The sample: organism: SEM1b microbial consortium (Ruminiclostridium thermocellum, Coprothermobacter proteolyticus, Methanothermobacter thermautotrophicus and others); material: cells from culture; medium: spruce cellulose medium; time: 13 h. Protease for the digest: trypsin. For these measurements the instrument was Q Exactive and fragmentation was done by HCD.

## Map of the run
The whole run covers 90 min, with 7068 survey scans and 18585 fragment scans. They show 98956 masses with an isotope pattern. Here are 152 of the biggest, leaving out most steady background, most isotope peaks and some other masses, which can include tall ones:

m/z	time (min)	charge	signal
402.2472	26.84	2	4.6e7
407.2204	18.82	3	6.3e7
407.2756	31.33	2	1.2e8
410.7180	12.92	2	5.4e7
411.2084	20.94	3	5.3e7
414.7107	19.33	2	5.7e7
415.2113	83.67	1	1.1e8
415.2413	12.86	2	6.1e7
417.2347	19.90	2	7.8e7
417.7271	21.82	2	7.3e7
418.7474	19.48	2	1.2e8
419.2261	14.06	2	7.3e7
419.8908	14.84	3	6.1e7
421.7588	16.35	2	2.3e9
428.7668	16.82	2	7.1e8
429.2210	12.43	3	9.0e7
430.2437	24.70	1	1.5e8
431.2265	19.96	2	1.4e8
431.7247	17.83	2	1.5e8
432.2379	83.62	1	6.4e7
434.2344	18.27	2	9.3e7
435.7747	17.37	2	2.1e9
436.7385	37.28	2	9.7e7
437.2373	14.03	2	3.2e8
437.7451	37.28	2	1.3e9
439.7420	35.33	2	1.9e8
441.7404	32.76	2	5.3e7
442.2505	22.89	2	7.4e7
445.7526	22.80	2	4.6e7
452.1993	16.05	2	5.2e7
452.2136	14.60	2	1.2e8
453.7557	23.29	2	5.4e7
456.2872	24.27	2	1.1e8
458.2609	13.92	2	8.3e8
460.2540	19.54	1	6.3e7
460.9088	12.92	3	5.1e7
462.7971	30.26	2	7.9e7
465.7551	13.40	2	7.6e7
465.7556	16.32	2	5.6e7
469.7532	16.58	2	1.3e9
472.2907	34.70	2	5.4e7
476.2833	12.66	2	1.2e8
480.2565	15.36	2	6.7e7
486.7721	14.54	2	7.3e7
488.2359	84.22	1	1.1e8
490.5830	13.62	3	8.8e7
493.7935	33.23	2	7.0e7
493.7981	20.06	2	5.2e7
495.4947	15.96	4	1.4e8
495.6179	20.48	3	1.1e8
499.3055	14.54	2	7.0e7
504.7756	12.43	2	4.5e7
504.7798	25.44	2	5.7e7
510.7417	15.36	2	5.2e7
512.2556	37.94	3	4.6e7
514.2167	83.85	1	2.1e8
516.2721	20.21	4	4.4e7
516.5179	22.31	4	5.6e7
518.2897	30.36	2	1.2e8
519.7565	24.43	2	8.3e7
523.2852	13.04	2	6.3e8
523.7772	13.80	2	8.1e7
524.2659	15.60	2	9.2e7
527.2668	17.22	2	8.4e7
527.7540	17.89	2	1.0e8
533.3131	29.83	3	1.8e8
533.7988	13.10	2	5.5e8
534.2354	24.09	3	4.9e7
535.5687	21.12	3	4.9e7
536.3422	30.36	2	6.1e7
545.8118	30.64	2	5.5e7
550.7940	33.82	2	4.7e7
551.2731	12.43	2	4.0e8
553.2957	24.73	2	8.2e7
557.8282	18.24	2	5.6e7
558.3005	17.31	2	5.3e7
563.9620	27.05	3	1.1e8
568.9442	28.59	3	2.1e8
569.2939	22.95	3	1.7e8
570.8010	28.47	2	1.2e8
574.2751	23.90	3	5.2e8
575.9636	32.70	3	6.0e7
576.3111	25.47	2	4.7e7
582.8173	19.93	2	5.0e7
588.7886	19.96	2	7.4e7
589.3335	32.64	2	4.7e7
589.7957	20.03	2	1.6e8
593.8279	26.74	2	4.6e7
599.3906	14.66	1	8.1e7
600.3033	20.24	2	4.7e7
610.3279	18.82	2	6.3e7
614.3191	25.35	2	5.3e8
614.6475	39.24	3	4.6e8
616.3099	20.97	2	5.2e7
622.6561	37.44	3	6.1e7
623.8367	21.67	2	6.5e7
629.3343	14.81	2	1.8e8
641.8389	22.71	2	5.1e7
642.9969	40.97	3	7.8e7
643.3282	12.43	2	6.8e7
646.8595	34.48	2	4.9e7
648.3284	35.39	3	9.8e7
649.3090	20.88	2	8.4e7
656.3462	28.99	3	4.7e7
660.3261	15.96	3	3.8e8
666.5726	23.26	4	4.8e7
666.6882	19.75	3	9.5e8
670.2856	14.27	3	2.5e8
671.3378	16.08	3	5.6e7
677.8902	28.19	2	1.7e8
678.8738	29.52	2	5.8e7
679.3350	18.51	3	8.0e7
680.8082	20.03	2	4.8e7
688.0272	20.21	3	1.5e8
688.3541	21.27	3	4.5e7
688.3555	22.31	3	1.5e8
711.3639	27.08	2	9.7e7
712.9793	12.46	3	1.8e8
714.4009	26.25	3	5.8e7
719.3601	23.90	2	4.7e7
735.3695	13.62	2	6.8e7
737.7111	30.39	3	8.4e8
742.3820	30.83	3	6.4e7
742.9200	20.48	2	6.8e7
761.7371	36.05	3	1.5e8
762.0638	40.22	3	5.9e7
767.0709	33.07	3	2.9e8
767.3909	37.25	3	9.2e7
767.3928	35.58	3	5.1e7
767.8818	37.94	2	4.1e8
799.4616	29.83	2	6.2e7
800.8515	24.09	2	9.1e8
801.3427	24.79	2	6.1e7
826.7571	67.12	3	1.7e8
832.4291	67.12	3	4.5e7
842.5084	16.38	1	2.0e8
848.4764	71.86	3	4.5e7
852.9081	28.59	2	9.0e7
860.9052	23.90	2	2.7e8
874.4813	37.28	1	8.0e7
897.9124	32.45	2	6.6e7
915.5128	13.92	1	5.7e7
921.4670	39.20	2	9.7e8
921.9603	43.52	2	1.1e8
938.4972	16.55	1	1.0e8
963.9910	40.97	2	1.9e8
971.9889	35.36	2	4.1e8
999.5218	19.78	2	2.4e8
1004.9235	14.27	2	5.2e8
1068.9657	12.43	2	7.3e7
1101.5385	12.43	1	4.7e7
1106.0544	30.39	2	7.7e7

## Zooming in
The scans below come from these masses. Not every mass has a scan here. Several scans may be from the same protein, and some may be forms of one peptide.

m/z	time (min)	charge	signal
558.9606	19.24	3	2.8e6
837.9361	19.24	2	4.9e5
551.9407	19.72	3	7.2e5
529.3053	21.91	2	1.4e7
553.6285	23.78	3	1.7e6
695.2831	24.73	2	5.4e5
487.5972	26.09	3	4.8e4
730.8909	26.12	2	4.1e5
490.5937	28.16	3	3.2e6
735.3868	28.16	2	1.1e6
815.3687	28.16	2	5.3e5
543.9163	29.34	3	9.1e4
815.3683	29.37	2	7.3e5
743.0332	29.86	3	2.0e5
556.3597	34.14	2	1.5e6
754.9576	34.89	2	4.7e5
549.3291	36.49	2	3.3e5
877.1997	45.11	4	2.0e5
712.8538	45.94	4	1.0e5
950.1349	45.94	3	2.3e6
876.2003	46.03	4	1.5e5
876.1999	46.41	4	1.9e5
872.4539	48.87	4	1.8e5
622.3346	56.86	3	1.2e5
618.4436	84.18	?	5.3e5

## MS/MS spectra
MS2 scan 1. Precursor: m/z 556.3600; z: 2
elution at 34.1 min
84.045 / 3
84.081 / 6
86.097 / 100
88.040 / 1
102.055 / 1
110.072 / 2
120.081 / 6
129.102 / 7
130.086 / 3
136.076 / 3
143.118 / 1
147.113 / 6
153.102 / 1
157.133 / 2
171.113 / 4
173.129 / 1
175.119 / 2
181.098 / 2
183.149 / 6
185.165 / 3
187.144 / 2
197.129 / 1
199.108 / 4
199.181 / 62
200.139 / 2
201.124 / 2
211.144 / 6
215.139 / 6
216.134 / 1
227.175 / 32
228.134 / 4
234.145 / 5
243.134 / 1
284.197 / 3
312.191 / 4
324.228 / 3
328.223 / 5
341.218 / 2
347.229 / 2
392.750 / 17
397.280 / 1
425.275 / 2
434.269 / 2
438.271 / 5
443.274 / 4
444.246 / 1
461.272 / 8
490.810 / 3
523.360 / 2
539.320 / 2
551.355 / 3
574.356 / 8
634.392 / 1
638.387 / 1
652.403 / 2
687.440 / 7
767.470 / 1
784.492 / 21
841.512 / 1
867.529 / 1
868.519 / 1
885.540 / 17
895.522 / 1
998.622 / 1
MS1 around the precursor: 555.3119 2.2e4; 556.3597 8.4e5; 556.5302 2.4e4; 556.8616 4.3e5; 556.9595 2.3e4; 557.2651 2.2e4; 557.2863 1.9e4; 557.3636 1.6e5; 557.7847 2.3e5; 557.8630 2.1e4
Peptide candidates:
#1 IITPLINLSK (prob. 99%)
Fragment ions: 84.081: Imm-K-NH3 | 86.097: Imm-L/I | 129.102: y1-H2O | 130.086: y1-NH3 | 147.113: y1 | 171.113: TP-CO internal | 173.129: LS-CO internal | 181.098: TP-H2O internal | 183.149: PL-CO internal | 187.144: IT-CO internal | 197.129: IT-H2O internal | 199.108: TP internal | 199.181: a2 | 200.139: IN-CO internal | 201.124: LS internal | 211.144: PL internal | 215.139: IT internal | 216.134: y2-H2O | 227.175: b2 | 228.134: IN internal | 234.145: y2 | 312.191: ITP internal | 324.228: PLI internal | 328.223: b3 | 341.218: LIN internal | 347.229: y3 | 392.750: y7++ | 397.280: a4 | 425.275: b4 | 434.269: y8-H2O++ | 438.271: PLIN internal | 443.274: y8++ | 444.246: y4-NH3 | 461.272: y4 | 490.810: y9-H2O++ | 551.355: PLINL internal | 574.356: y5 | 638.387: PLINLS internal | 687.440: y6 | 767.470: y7-NH3 | 784.492: y7 | 867.529: y8-H2O | 868.519: y8-NH3 | 885.540: y8 | 998.622: y9

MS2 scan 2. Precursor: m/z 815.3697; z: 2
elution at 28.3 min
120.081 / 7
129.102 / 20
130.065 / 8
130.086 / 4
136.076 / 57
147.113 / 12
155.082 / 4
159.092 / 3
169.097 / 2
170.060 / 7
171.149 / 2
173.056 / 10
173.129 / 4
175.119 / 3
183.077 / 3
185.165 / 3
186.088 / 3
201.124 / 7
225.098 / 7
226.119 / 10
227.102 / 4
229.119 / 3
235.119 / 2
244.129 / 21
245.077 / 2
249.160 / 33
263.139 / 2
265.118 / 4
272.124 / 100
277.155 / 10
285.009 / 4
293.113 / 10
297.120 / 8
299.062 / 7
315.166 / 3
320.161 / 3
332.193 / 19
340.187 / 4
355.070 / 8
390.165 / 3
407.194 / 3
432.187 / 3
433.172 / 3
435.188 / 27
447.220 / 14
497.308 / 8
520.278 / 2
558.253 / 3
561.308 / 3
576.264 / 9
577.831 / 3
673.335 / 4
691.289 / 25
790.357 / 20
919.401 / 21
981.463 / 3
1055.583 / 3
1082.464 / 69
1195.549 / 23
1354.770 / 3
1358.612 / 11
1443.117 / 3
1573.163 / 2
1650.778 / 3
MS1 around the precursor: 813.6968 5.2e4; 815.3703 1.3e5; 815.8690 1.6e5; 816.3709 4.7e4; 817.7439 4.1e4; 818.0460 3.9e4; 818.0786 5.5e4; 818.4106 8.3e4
Peptide candidates:
#1 DGVYIYEVDENGEK (prob. 99%)
Fragment ions: 129.102: y1-H2O | 130.086: y1-NH3 | 136.076: Imm-Y | 147.113: y1 | 173.056: b2 | 201.124: EV-CO internal | 229.119: EV internal | 244.129: a3 | 245.077: DE internal | 249.160: YI-CO internal | 263.139: VY internal | 265.118: YE-CO internal | 272.124: b3 | 277.155: YI internal | 293.113: YE internal | 315.166: y3-H2O | 320.161: GVY internal | 407.194: a4 | 435.188: b4 | 447.220: y4 | 558.253: y5-H2O | 576.264: y5 | 691.289: y6 | 790.357: y7 | 919.401: y8 | 1082.464: y9 | 1195.549: y10 | 1358.612: y11

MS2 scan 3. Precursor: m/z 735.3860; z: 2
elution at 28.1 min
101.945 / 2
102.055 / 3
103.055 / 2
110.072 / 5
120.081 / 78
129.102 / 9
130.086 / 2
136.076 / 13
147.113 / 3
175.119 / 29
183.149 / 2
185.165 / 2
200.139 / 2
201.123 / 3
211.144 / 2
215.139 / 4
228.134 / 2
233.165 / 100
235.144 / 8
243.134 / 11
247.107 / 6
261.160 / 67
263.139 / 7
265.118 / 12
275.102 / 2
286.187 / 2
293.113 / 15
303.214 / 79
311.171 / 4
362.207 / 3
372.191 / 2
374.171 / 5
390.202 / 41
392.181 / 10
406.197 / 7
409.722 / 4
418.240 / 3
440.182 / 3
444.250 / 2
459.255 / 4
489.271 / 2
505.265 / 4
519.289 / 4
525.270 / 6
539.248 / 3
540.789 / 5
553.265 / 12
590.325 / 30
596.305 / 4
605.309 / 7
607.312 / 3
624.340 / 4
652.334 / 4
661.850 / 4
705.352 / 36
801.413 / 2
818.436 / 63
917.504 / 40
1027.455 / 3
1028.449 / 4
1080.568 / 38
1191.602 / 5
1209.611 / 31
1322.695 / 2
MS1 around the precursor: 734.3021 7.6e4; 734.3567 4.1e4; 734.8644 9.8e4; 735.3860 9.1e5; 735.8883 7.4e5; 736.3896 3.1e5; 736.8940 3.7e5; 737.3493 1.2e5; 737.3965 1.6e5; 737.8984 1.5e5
Peptide candidates:
#1 FLEYVIDATDKR (prob. 99%)
Fragment ions: 102.055: Imm-E | 120.081: Imm-F | 136.076: Imm-Y | 175.119: y1 | 215.139: LE-CO internal | 233.165: a2 | 235.144: YV-CO internal | 243.134: LE internal | 261.160: b2 | 263.139: YV internal | 265.118: EY-CO internal | 275.102: EY-H2O internal | 286.187: y2-NH3 | 293.113: EY internal | 303.214: y2 | 362.207: a3 | 372.191: b3-H2O | 374.171: EYV-H2O internal | 390.202: b3 | 392.181: EYV internal | 406.197: LEY internal | 409.722: y7++ | 418.240: y3 | 459.255: y8++ | 505.265: LEYV internal | 519.289: y4 | 525.270: a4 | 540.789: y9++ | 553.265: b4 | 590.325: y5 | 596.305: y10-H2O++ | 605.309: y10++ | 624.340: a5 | 652.334: b5 | 661.850: y11++ | 705.352: y6 | 801.413: y7-NH3 | 818.436: y7 | 917.504: y8 | 1080.568: y9 | 1191.602: y10-H2O | 1209.611: y10 | 1322.695: y11

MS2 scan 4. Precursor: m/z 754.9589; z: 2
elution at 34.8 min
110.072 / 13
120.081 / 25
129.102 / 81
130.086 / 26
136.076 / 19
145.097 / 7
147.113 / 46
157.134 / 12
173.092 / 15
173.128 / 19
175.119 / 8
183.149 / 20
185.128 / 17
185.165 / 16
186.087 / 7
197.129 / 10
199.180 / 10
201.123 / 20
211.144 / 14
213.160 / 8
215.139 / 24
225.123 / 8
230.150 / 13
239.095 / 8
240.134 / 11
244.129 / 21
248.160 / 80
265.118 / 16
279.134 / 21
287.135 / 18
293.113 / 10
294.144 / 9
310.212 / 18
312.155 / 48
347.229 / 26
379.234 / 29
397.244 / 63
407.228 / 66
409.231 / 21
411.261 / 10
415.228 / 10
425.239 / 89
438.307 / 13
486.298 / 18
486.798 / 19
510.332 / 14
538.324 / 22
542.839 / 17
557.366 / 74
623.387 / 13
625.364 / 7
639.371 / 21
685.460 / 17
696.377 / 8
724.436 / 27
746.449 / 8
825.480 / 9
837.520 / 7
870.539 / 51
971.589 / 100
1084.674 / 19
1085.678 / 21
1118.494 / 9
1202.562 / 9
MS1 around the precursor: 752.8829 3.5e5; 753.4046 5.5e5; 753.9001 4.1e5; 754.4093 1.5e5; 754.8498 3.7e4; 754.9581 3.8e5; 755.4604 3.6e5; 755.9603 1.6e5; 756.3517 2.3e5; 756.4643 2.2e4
Peptide candidates: no reliable match

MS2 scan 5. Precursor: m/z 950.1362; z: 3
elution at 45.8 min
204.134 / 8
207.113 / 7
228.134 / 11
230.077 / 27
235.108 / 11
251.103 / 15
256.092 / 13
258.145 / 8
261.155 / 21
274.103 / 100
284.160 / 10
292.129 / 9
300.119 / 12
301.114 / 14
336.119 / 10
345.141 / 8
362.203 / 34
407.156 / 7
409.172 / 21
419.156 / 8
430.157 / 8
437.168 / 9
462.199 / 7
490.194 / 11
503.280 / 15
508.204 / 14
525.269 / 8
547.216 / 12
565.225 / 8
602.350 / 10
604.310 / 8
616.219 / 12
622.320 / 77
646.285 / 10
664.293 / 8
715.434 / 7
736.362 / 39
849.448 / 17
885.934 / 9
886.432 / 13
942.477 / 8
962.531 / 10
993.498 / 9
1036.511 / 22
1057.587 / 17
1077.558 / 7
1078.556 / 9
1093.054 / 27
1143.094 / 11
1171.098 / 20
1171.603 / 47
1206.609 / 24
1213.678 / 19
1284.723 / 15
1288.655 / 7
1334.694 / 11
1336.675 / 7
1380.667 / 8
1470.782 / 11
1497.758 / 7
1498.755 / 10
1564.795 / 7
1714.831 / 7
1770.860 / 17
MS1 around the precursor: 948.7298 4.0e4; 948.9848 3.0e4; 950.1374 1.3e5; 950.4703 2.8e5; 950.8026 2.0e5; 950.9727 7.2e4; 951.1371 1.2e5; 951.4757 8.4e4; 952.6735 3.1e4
Peptide candidates:
#1 TGDYAGVLSTLGSEYKEDIINPYTGGK (prob. 99%)
Fragment ions: 204.134: y2 | 207.113: YA-CO internal | 228.134: IN internal | 235.108: YA internal | 256.092: b3-H2O | 258.145: KE internal | 261.155: y3 | 274.103: b3 | 292.129: YAG internal | 336.119: GDY internal | 362.203: y4 | 407.156: GDYA internal | 409.172: a4 | 419.156: b4-H2O | 437.168: b4 | 490.194: b5-H2O | 508.204: b5 | 525.269: y5 | 547.216: b6-H2O | 565.225: b6 | 604.310: y6-H2O | 622.320: y6 | 646.285: b7-H2O | 664.293: b7 | 736.362: y7 | 849.448: y8 | 885.934: y16++ | 886.432: y16++ isotope | 942.477: y17++ | 962.531: y9 | 1036.511: y19++ | 1077.558: y10 | 1078.556: y10 isotope | 1093.054: y20++ | 1171.098: y22++ | 1171.603: y22++ isotope | 1206.609: y11 | 1334.694: y12 | 1497.758: y13 | 1498.755: y13 isotope | 1770.860: y16

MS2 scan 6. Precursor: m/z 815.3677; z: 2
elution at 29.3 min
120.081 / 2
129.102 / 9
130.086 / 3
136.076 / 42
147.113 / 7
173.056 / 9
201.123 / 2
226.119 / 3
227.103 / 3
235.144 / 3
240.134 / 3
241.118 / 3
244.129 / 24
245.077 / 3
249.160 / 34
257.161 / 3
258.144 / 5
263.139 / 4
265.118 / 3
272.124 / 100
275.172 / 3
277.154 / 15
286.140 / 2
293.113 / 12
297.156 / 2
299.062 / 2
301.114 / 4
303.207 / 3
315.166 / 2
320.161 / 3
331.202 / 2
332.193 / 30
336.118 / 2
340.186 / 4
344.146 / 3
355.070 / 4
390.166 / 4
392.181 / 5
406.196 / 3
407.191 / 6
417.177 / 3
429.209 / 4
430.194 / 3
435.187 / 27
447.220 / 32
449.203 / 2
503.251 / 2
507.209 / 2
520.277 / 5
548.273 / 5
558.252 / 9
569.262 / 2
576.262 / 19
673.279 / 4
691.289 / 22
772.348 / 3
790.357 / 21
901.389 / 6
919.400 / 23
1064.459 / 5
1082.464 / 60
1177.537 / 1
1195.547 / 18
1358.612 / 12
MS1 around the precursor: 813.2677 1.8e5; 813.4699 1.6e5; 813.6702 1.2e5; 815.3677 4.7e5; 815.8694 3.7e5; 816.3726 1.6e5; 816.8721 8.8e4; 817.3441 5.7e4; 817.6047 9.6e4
Same precursor as scan 2. Shared peaks include scan 2's y4, y5, y6, y7, y8, y9, y10 and y11.
Peptide candidates:
#1 DGVYIYEVDENGEK (prob. 99%)
Fragment ions: 129.102: y1-H2O | 130.086: y1-NH3 | 136.076: Imm-Y | 147.113: y1 | 173.056: b2 | 235.144: VY-CO internal | 244.129: a3 | 245.077: DE internal | 249.160: YI-CO internal | 258.144: y2-H2O | 263.139: VY internal | 265.118: YE-CO internal | 272.124: b3 | 277.154: YI internal | 293.113: YE internal | 301.114: ENG internal | 315.166: y3-H2O | 320.161: GVY internal | 344.146: EVD internal | 392.181: YEV internal | 406.196: IYE internal | 407.191: a4 | 417.177: b4-H2O | 429.209: y4-H2O | 430.194: y4-NH3 | 435.187: b4 | 447.220: y4 | 507.209: YEVD internal | 520.277: a5 | 548.273: b5 | 558.252: y5-H2O | 569.262: YIYE internal | 576.262: y5 | 673.279: y6-H2O | 691.289: y6 | 772.348: y7-H2O | 790.357: y7 | 901.389: y8-H2O | 919.400: y8 | 1064.459: y9-H2O | 1082.464: y9 | 1177.537: y10-H2O | 1195.547: y10 | 1358.612: y11

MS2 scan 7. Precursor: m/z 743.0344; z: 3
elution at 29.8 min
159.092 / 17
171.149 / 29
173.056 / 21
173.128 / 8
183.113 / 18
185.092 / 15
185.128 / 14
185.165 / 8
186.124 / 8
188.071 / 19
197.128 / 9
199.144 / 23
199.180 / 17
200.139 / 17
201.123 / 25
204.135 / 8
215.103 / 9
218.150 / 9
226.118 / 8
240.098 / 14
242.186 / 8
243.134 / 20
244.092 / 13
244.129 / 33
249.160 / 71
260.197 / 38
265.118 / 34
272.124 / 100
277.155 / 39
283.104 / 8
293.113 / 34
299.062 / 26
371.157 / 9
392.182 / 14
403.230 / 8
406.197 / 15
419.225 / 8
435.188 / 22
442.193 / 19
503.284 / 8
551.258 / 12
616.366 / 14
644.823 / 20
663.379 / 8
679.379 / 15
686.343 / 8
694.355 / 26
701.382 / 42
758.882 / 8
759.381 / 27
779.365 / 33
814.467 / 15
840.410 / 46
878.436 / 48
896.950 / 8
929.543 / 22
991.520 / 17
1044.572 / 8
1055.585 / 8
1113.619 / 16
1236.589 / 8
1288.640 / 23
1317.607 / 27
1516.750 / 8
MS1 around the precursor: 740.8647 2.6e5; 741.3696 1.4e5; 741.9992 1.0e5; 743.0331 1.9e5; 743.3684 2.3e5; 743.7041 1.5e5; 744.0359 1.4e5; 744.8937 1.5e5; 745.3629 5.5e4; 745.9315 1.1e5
Against scan 2, the neutral mass is about 597.36 Da heavier. Recurring here: scan 2's b2, b3 and b4. Moved by the same mass: scan 2's y4 to 1044.572 (y9 here), y6 to 1288.640 (y11 here), y8 to 1516.750 (y13 here).
Peptide candidates:
#1 DGVYIYEVDENGEKINEIK (prob. 99%)
Fragment ions: 173.056: b2 | 242.186: y2-H2O | 244.129: a3 | 260.197: y2 | 272.124: b3 | 392.182: YEV internal | 406.197: IYE internal | 435.188: b4 | 503.284: y4 | 616.366: y5 | 644.823: y11++ | 694.355: y12++ | 758.882: y13++ | 840.410: y14++ | 896.950: y15++ | 1044.572: y9 | 1288.640: y11 | 1516.750: y13

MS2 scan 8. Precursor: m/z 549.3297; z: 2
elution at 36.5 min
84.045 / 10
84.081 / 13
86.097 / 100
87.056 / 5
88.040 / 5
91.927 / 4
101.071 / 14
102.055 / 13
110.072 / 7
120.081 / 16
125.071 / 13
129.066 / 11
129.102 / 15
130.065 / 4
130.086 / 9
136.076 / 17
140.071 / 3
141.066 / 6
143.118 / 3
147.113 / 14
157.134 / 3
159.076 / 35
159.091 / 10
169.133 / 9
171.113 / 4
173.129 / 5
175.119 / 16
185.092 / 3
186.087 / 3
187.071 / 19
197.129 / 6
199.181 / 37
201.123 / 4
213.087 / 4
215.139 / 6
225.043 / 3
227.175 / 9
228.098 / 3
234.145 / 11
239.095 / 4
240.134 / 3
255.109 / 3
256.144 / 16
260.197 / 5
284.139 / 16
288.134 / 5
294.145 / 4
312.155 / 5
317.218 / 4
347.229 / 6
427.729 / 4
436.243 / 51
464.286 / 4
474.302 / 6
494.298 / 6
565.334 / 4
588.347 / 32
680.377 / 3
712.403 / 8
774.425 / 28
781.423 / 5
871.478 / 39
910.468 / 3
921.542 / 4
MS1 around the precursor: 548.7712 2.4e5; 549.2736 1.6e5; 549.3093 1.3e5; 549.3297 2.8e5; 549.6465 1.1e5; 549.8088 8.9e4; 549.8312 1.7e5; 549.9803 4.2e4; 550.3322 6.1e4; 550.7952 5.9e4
Peptide candidates:
#1 LLPWNSLVR (prob. 80%)
#2 other (prob. 20%)
Fragment ions: 86.097: Imm-L/I | 87.056: Imm-N | 159.091: Imm-W | 173.129: SL-CO internal | 175.119: y1 | 199.181: a2 | 201.123: SL internal | 227.175: b2 | 256.144: PW-CO internal | 284.139: PW internal | 427.729: y7-NH3++ | 436.243: y7++ | 474.302: y4 | 588.347: y5 | 774.425: y6 | 871.478: y7

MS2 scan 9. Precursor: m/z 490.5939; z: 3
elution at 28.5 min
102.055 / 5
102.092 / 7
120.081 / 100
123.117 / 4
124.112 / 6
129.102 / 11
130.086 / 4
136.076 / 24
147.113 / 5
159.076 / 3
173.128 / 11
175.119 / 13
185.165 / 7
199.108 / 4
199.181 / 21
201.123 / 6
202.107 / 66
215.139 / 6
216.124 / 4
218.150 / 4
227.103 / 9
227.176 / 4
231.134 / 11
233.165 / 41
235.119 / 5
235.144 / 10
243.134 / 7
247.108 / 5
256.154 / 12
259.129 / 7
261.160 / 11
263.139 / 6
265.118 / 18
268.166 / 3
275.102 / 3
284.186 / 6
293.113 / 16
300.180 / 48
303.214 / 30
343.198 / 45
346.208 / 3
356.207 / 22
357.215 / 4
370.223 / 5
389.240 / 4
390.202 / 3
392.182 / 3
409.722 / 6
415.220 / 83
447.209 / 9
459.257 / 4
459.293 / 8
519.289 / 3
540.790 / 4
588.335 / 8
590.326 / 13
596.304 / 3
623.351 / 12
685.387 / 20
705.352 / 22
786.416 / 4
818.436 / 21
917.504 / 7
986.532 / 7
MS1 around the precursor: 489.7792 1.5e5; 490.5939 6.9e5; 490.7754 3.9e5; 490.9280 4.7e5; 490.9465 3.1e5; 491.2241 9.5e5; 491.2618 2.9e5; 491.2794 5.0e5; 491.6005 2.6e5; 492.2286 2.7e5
Same neutral mass as scan 3, in a different charge state and at about the same time. The peaks in common include scan 3's y4, y5, y6, y7, y7++, y8, y8++ and y9++.
Peptide candidates:
#1 FLEYVIDATDKR (prob. 99%)
Fragment ions: 102.055: Imm-E | 120.081: Imm-F | 136.076: Imm-Y | 175.119: y1 | 233.165: a2 | 261.160: b2 | 303.214: y2 | 390.202: b3 | 392.182: EYV internal | 409.722: y7++ | 459.257: y8++ | 519.289: y4 | 540.790: y9++ | 590.326: y5 | 596.304: y10-H2O++ | 705.352: y6 | 818.436: y7 | 917.504: y8

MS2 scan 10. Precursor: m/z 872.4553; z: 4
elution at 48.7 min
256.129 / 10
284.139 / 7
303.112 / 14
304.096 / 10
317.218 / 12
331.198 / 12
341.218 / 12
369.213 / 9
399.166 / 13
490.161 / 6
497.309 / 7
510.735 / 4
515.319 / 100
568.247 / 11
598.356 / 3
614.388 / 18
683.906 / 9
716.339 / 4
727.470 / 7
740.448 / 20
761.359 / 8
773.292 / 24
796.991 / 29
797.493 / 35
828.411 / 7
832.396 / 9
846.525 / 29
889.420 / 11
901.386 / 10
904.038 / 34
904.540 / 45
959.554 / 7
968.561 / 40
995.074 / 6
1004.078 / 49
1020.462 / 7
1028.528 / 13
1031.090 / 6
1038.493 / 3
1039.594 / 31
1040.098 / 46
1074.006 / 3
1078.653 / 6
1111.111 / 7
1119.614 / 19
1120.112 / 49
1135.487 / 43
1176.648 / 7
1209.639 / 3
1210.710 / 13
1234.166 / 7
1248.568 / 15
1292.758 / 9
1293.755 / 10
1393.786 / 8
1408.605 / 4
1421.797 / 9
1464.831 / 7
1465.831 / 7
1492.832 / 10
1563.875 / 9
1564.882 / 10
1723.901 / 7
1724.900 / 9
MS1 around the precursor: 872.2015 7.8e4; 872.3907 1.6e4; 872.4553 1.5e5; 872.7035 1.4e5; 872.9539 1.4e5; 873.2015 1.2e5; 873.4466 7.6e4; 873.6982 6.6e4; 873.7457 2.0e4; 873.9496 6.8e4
Peptide candidates:
#1 YAKPWDAGMDIC[+57.0215]AAEDVIIRPGETVIVPTGLK with an M+1 precursor (prob. 99%)
Fragment ions: 256.129: PTG internal | 284.139: PW internal | 303.112: C[+57.0215]AA internal | 304.096: GMD internal | 317.218: y3 | 369.213: PTGL internal | 399.166: PWD internal | 497.309: y5-H2O | 510.735: b9++ | 515.319: y5 | 568.247: b10++ | 614.388: y6 | 683.906: y13++ | 727.470: y7 | 740.448: y14++ | 761.359: b6 | 796.991: y15++ | 797.493: y15++ isotope | 832.396: b7 | 846.525: y16++ | 889.420: b8 | 904.038: y17++ | 904.540: y17++ isotope | 959.554: y18-H2O++ | 968.561: y18++ | 995.074: y19-H2O++ | 1004.078: y19++ | 1020.462: b9 | 1031.090: y20-NH3++ | 1039.594: y20++ | 1040.098: y20++ isotope | 1119.614: y21++ | 1120.112: y21++ isotope | 1135.487: b10 | 1210.710: y12 | 1248.568: b11 | 1408.605: b12

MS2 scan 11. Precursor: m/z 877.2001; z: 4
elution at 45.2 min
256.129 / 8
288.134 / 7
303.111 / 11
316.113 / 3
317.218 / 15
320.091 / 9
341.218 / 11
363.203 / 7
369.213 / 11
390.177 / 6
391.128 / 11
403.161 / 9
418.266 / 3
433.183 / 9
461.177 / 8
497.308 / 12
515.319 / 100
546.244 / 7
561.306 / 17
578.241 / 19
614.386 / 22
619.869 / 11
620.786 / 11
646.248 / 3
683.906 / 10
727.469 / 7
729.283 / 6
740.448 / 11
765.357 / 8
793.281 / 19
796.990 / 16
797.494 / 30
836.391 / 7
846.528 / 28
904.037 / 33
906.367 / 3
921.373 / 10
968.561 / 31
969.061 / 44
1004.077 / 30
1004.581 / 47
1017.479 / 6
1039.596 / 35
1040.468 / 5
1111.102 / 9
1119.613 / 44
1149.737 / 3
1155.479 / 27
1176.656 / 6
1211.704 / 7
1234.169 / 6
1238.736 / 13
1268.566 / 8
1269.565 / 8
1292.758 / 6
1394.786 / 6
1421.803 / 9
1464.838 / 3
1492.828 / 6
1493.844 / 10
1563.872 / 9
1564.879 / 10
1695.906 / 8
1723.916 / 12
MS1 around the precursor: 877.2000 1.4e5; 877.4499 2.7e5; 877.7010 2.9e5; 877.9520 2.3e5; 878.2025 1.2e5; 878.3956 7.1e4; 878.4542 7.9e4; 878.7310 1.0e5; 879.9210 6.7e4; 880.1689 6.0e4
Peptide candidates:
#1 YAKPW[+3.9949]DAGM[+15.9949]DIC[+57.0215]AAEDVIIRPGETVIVPTGLK (prob. 85%)
#2 other (prob. 15%)
Fragment ions: 256.129: PTG internal | 288.134: PW[+3.9949] internal | 303.111: C[+57.0215]AA internal | 316.113: AED internal | 317.218: y3 | 320.091: GM[+15.9949]D internal | 363.203: b3 | 369.213: PTGL internal | 391.128: DAGM[+15.9949] internal | 403.161: PW[+3.9949]D internal | 418.266: y4 | 497.308: y5-H2O | 515.319: y5 | 578.241: b10++ | 614.386: y6 | 683.906: y13++ | 727.469: y7 | 740.448: y14++ | 765.357: b6 | 796.990: y15++ | 797.494: y15++ isotope | 836.391: b7 | 846.528: y16++ | 904.037: y17++ | 968.561: y18++ | 969.061: y18++ isotope | 1004.077: y19++ | 1004.581: y19++ isotope | 1039.596: y20++ | 1111.102: y21-NH3++ | 1119.613: y21++ | 1155.479: b10 | 1268.566: b11 | 1269.565: b11 isotope

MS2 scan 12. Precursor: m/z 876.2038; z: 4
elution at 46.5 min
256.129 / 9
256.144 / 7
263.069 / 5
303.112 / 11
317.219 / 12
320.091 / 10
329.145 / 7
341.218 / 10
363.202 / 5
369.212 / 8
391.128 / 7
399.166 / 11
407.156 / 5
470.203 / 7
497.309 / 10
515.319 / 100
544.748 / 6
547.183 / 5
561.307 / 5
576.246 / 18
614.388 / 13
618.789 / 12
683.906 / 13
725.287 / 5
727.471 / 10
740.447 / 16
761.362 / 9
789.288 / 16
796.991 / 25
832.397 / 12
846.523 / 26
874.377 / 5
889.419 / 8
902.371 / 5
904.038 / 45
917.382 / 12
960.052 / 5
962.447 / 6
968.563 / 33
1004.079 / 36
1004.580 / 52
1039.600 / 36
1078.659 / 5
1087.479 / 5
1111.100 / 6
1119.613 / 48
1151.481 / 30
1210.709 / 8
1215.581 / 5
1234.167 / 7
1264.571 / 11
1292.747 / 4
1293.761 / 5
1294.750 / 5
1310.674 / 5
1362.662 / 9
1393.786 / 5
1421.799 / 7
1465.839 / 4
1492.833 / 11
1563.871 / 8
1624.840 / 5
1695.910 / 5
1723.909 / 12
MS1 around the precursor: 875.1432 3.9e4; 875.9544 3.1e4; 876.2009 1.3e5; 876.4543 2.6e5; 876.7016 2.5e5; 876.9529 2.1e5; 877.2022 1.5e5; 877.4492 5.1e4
Relative to scan 11, this peptide measures about 3.99 Da lighter. Recurring here: scan 11's y14++, y15++, y16++, y17++, y18++, y19++, y20++ and y21++. Moved by the same mass, divided by the ion's charge: scan 11's b6 to 761.362, b7 to 832.397, b10 to 1151.481, b10++ to 576.246, b11 to 1264.571.
Peptide candidates:
#1 YAKPWDAGM[+15.9949]DIC[+57.0215]AAEDVIIRPGETVIVPTGLK (prob. 99%)
Fragment ions: 256.129: PTG internal | 263.069: M[+15.9949]D internal | 303.112: C[+57.0215]AA internal | 317.219: y3 | 320.091: GM[+15.9949]D internal | 363.202: b3 | 369.212: PTGL internal | 391.128: DAGM[+15.9949] internal | 399.166: PWD internal | 470.203: PWDA internal | 497.309: y5-H2O | 515.319: y5 | 576.246: b10++ | 614.388: y6 | 683.906: y13++ | 727.471: y7 | 740.447: y14++ | 761.362: b6 | 796.991: y15++ | 832.397: b7 | 846.523: y16++ | 889.419: b8 | 904.038: y17++ | 960.052: y18-NH3++ | 968.563: y18++ | 1004.079: y19++ | 1004.580: y19++ isotope | 1039.600: y20++ | 1087.479: b10-CH4SO | 1111.100: y21-NH3++ | 1119.613: y21++ | 1151.481: b10 | 1210.709: y12 | 1264.571: b11

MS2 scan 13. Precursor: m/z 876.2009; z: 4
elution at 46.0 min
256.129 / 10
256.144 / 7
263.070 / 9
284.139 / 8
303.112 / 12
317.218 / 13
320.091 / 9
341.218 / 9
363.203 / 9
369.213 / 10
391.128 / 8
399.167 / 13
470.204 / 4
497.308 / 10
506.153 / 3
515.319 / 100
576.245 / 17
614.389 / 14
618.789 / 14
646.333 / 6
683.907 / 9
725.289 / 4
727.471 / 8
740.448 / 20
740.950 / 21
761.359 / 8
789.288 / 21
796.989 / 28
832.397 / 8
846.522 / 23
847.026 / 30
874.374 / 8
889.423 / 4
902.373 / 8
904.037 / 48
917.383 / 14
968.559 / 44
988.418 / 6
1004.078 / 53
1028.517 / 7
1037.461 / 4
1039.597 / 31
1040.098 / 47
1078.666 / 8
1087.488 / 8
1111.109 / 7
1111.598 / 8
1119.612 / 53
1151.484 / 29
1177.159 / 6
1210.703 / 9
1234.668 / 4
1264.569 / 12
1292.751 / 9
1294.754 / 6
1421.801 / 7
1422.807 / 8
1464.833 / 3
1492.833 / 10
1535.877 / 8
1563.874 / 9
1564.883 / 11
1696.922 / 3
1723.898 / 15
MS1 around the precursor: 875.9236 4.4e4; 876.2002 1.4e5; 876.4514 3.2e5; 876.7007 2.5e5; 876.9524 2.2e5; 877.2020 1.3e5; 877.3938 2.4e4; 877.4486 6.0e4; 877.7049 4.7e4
Same precursor as scan 12 and at about the same time. The peaks in common include scan 12's y14++, y15++, y16++, y17++, y18++, y19++, y20++ and y21++.
Peptide candidates:
#1 YAKPWDAGM[+15.9949]DIC[+57.0215]AAEDVIIRPGETVIVPTGLK (prob. 99%)
Fragment ions: 256.129: PTG internal | 256.144: PW-CO internal | 263.070: M[+15.9949]D internal | 284.139: PW internal | 303.112: C[+57.0215]AA internal | 317.218: y3 | 320.091: GM[+15.9949]D internal | 363.203: b3 | 369.213: PTGL internal | 391.128: DAGM[+15.9949] internal | 399.167: PWD internal | 470.204: PWDA internal | 497.308: y5-H2O | 515.319: y5 | 576.245: b10++ | 614.389: y6 | 646.333: b5 | 683.907: y13++ | 727.471: y7 | 740.448: y14++ | 740.950: y14++ isotope | 761.359: b6 | 796.989: y15++ | 832.397: b7 | 846.522: y16++ | 847.026: y16++ isotope | 889.423: b8 | 904.037: y17++ | 968.559: y18++ | 1004.078: y19++ | 1039.597: y20++ | 1040.098: y20++ isotope | 1087.488: b10-CH4SO | 1119.612: y21++ | 1151.484: b10 | 1210.703: y12 | 1264.569: b11

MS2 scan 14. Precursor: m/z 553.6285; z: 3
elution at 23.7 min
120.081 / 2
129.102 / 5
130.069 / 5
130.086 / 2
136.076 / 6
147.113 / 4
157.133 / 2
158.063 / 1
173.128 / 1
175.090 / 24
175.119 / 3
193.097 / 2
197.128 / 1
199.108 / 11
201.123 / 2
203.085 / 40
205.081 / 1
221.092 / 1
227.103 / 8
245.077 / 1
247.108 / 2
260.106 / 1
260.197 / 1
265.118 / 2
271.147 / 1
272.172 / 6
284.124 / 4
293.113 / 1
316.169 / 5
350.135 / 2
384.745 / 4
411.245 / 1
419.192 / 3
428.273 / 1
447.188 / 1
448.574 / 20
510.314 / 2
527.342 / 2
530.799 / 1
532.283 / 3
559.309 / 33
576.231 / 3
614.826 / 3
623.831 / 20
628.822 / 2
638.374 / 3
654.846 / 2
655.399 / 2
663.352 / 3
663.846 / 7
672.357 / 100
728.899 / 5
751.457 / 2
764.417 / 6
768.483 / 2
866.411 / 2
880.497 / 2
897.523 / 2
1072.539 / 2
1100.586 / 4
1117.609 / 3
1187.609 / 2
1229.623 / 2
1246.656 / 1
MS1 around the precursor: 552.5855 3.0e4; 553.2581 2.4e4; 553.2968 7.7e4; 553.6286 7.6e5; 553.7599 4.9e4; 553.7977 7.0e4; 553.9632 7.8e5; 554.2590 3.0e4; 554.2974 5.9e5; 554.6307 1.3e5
Peptide candidates:
#1 MAIPEGYEIQVRPR (prob. 99%)
Fragment ions: 136.076: Imm-Y | 175.090: a2 | 175.119: y1 | 193.097: GY-CO internal | 199.108: PE-CO internal | 203.085: b2 | 221.092: GY internal | 227.103: PE internal | 265.118: YE-CO internal | 272.172: y2 | 284.124: PEG internal | 293.113: YE internal | 316.169: b3 | 350.135: EGY internal | 384.745: y6++ | 411.245: y3-NH3 | 428.273: y3 | 447.188: PEGY internal | 448.574: y11+++ | 510.314: y4-NH3 | 527.342: y4 | 530.799: y8++ | 559.309: y9++ | 576.231: PEGYE internal | 614.826: y10-H2O++ | 623.831: y10++ | 638.374: y5-NH3 | 655.399: y5 | 663.352: y11-H2O++ | 663.846: y11-NH3++ | 672.357: y11++ | 728.899: y12++ | 751.457: y6-NH3 | 764.417: y13++ | 768.483: y6 | 880.497: y7-NH3 | 897.523: y7 | 1100.586: y9-NH3 | 1117.609: y9 | 1229.623: y10-NH3 | 1246.656: y10

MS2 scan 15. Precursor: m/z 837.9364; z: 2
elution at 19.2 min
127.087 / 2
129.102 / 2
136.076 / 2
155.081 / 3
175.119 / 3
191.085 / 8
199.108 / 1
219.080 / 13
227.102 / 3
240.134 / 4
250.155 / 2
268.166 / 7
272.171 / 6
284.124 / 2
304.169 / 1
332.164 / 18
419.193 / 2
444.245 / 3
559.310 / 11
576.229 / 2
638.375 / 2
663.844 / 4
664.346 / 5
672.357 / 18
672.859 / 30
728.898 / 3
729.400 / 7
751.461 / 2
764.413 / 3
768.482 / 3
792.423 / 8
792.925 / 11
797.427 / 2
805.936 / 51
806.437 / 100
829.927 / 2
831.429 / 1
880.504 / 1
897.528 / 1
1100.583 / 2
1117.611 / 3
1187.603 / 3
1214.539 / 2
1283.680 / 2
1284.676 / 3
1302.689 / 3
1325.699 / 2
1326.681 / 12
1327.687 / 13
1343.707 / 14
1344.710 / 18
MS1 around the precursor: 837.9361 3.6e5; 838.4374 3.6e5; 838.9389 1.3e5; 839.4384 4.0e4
Relative to scan 14, this peptide measures about 15.99 Da heavier. Recurring here: scan 14's y2, y6, y7, y9, y9++, y11++, y12++ and y13++. Shifted by that mass: that scan's b2 to 219.080, b3 to 332.164.
Peptide candidates:
#1 M[+15.9949]AIPEGYEIQVRPR (prob. 99%)
Fragment ions: 136.076: Imm-Y | 155.081: b2-CH4SO | 175.119: y1 | 191.085: a2 | 219.080: b2 | 268.166: b3-CH4SO | 272.171: y2 | 284.124: PEG internal | 304.169: a3 | 332.164: b3 | 559.310: y9++ | 576.229: PEGYE internal | 638.375: y5-NH3 | 663.844: y11-NH3++ | 664.346: y11-NH3++ isotope | 672.357: y11++ | 728.898: y12++ | 751.461: y6-NH3 | 764.413: y13++ | 768.482: y6 | 805.936: precursor-CH4SO++ | 880.504: y7-NH3 | 897.528: y7 | 1100.583: y9-NH3 | 1117.611: y9 | 1325.699: y11-H2O | 1326.681: y11-NH3 | 1327.687: y11-NH3 isotope | 1343.707: y11 | 1344.710: y11 isotope

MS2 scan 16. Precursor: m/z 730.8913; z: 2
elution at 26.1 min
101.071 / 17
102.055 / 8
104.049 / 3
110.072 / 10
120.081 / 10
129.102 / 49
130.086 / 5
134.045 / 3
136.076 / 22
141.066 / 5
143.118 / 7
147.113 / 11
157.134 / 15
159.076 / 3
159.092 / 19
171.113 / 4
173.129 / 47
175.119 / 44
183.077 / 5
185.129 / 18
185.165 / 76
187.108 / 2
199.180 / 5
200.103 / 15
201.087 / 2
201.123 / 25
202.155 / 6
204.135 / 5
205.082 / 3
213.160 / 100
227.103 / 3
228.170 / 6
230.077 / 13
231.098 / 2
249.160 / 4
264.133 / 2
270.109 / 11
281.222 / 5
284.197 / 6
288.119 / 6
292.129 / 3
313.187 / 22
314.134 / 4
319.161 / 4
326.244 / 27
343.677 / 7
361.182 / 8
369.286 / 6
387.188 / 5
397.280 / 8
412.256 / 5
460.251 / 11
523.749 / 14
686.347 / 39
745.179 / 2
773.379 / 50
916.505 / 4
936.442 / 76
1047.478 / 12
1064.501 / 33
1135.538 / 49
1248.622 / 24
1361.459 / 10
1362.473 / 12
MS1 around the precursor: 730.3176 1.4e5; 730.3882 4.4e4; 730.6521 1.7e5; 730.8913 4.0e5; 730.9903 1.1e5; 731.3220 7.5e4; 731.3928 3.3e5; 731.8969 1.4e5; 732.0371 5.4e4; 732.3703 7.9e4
Peptide candidates:
#1 LVLAQYSPEVADR (prob. 99%)
Fragment ions: 101.071: Imm-Q | 102.055: Imm-E | 136.076: Imm-Y | 143.118: VA-CO internal | 157.134: LA-CO internal | 171.113: VA internal | 175.119: y1 | 185.129: LA internal | 185.165: a2 | 200.103: AQ internal | 213.160: b2 | 227.103: PE internal | 264.133: QY-CO internal | 284.197: VLA internal | 292.129: QY internal | 313.187: LAQ internal | 314.134: SPE internal | 326.244: b3 | 343.677: y6++ | 361.182: y3 | 369.286: a4 | 397.280: b4 | 412.256: VLAQ internal | 460.251: y4 | 523.749: y9-H2O++ | 686.347: y6 | 773.379: y7 | 936.442: y8 | 1047.478: y9-NH3 | 1064.501: y9 | 1135.538: y10 | 1248.622: y11

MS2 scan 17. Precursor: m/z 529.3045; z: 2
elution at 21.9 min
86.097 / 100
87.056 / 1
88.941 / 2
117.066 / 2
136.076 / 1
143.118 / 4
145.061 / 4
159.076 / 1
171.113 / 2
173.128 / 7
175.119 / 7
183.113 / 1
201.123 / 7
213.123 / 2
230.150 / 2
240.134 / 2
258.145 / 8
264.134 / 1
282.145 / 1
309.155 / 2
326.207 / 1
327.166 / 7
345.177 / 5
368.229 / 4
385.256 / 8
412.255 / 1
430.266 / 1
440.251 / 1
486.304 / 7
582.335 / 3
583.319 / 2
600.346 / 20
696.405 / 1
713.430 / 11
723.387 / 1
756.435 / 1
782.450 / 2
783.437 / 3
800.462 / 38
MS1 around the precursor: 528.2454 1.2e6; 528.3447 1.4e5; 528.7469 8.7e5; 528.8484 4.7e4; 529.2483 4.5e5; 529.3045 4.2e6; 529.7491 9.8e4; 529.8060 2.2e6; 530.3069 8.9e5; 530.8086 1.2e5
Peptide candidates:
#1 SGISLNTPLR (prob. 99%)
Fragment ions: 86.097: Imm-L/I | 87.056: Imm-N | 117.066: a2 | 143.118: GI-CO internal | 145.061: b2 | 171.113: GI internal | 173.128: IS-CO internal | 175.119: y1 | 183.113: IS-H2O internal | 201.123: IS internal | 230.150: a3 | 240.134: b3-H2O | 258.145: b3 | 327.166: b4-H2O | 345.177: b4 | 368.229: y3-NH3 | 385.256: y3 | 440.251: b5-H2O | 486.304: y4 | 582.335: y5-H2O | 583.319: y5-NH3 | 600.346: y5 | 696.405: y6-NH3 | 713.430: y6 | 782.450: y7-H2O | 783.437: y7-NH3 | 800.462: y7

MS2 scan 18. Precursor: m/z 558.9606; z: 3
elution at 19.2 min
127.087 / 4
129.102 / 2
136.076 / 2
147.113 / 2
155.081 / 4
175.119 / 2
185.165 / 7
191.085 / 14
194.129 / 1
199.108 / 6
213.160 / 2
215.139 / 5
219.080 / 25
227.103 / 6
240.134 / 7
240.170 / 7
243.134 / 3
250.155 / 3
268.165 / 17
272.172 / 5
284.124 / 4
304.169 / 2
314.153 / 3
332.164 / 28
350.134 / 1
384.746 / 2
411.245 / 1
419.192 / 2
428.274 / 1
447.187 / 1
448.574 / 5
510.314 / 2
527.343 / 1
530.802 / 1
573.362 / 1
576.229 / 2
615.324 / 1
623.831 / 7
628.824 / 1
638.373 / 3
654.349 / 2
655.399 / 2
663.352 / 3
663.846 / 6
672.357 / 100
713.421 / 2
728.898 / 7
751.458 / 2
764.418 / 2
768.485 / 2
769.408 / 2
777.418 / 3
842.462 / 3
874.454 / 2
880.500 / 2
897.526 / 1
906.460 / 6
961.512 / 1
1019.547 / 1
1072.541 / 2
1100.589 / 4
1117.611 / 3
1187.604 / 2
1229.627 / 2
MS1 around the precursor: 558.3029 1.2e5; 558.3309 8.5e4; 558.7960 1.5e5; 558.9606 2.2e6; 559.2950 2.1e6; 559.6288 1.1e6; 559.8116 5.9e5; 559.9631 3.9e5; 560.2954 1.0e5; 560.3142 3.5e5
Same neutral mass as scan 15, at another charge and at about the same time. Shared peaks include scan 15's y1, y2, y6, y7, y9, y11++, y12++ and y13++.
Peptide candidates:
#1 M[+15.9949]AIPEGYEIQVRPR (prob. 99%)
Fragment ions: 136.076: Imm-Y | 155.081: b2-CH4SO | 175.119: y1 | 191.085: a2 | 199.108: PE-CO internal | 215.139: EI-CO internal | 219.080: b2 | 227.103: PE internal | 243.134: EI internal | 268.165: b3-CH4SO | 272.172: y2 | 284.124: PEG internal | 304.169: a3 | 314.153: b3-H2O | 332.164: b3 | 350.134: EGY internal | 384.746: y6++ | 411.245: y3-NH3 | 428.274: y3 | 447.187: PEGY internal | 448.574: y11+++ | 510.314: y4-NH3 | 527.343: y4 | 530.802: y8++ | 576.229: PEGYE internal | 623.831: y10++ | 638.373: y5-NH3 | 655.399: y5 | 663.352: y11-H2O++ | 663.846: y11-NH3++ | 672.357: y11++ | 728.898: y12++ | 751.458: y6-NH3 | 764.418: y13++ | 768.485: y6 | 880.500: y7-NH3 | 897.526: y7 | 1100.589: y9-NH3 | 1117.611: y9 | 1229.627: y10-NH3

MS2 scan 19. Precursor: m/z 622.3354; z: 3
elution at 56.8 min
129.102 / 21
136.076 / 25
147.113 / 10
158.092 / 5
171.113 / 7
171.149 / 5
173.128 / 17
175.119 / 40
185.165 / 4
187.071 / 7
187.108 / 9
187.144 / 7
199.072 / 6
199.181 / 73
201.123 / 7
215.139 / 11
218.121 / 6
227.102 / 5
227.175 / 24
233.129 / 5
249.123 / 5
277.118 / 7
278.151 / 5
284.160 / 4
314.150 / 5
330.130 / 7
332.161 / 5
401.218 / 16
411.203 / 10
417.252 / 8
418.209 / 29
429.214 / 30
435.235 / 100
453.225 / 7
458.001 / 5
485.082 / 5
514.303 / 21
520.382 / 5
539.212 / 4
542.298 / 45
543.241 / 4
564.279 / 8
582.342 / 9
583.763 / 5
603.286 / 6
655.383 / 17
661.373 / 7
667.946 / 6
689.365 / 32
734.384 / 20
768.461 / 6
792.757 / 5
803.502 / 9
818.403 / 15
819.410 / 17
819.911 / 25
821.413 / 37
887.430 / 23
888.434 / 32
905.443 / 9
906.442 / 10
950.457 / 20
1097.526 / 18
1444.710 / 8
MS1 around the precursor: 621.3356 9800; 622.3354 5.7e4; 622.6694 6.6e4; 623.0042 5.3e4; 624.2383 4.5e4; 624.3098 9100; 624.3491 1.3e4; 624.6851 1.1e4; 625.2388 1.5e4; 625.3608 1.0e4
Peptide candidates:
#1 LIPPSFIFESLGEPYR (prob. 99%)
Fragment ions: 136.076: Imm-Y | 158.092: y1-NH3 | 171.113: LG internal | 173.128: SL-CO internal | 175.119: y1 | 187.071: GE internal | 199.181: a2 | 201.123: SL internal | 218.121: y3++ | 227.102: EP internal | 227.175: b2 | 249.123: FE-CO internal | 277.118: FE internal | 314.150: PSF-H2O internal | 332.161: PSF internal | 418.209: y3-NH3 | 429.214: PPSF internal | 435.235: y3 | 542.298: PPSFI internal | 564.279: y4 | 603.286: y5-H2O | 655.383: b6 | 689.365: PPSFIF internal | 734.384: y6 | 768.461: b7 | 819.911: y14++ | 821.413: y7 | 950.457: y8 | 1097.526: y9 | 1444.710: y12

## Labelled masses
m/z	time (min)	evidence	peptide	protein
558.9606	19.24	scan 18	M[+15.9949]AIPEGYEIQVRPR	dUTP diphosphatase (A3DH63)
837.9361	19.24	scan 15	M[+15.9949]AIPEGYEIQVRPR	dUTP diphosphatase (A3DH63)
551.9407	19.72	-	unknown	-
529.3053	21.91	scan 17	SGISLNTPLR	dUTP diphosphatase (A3DH63)
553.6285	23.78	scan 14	MAIPEGYEIQVRPR	dUTP diphosphatase (A3DH63)
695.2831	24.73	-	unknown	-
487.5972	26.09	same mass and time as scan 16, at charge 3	LVLAQYSPEVADR	Uncharacterized protein (B5Y7I1)
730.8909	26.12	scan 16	LVLAQYSPEVADR	Uncharacterized protein (B5Y7I1)
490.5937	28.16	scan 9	FLEYVIDATDKR	Lipoprotein (A3DGH6)
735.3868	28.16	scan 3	FLEYVIDATDKR	Lipoprotein (A3DGH6)
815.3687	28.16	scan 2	DGVYIYEVDENGEK	Lipoprotein (A3DGH6)
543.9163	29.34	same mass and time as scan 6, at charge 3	DGVYIYEVDENGEK	Lipoprotein (A3DGH6)
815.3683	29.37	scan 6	DGVYIYEVDENGEK	Lipoprotein (A3DGH6)
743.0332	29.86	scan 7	DGVYIYEVDENGEKINEIK	Lipoprotein (A3DGH6)
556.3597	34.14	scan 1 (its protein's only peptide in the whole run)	IITPLINLSK	queC (rests on one peptide)
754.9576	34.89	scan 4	unknown	-
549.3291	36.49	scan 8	LLPWNSLVR (uncertain)	Uncharacterized protein (B5Y7I1), if the peptide is right
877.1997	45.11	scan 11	YAKPW[+3.9949]DAGM[+15.9949]DIC[+57.0215]AAEDVIIRPGETVIVPTGLK	dUTP diphosphatase (A3DH63)
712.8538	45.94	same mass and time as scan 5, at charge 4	TGDYAGVLSTLGSEYKEDIINPYTGGK	Lipoprotein (A3DGH6)
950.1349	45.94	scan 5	TGDYAGVLSTLGSEYKEDIINPYTGGK	Lipoprotein (A3DGH6)
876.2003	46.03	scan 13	YAKPWDAGM[+15.9949]DIC[+57.0215]AAEDVIIRPGETVIVPTGLK	dUTP diphosphatase (A3DH63)
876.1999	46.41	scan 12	YAKPWDAGM[+15.9949]DIC[+57.0215]AAEDVIIRPGETVIVPTGLK	dUTP diphosphatase (A3DH63)
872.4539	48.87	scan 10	YAKPWDAGMDIC[+57.0215]AAEDVIIRPGETVIVPTGLK with an M+1 precursor	dUTP diphosphatase (A3DH63)
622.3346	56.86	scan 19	LIPPSFIFESLGEPYR	Uncharacterized protein (B5Y7I1)
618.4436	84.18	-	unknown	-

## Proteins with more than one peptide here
- Scans 2, 3, 5, 6, 7 and 9: 4 peptides of Lipoprotein (Cthe_1834, A3DGH6, Acetivibrio thermocellus). These scans cover residues 59-70, 75-101 and 165-183 of its 197 residues.
- Scans 10, 11, 12, 13, 14, 15, 17 and 18: 3 peptides of dUTP diphosphatase (Cthe_2085, A3DH63, Acetivibrio thermocellus). These scans cover residues 21-76 of its 172 residues.
- Scans 16 and 19: 2 peptides of Uncharacterized protein (COPRO5265_0362, B5Y7I1, Coprothermobacter proteolyticus). These scans cover residues 166-178 and 181-196 of its 210 residues. Scan 8 may belong here too.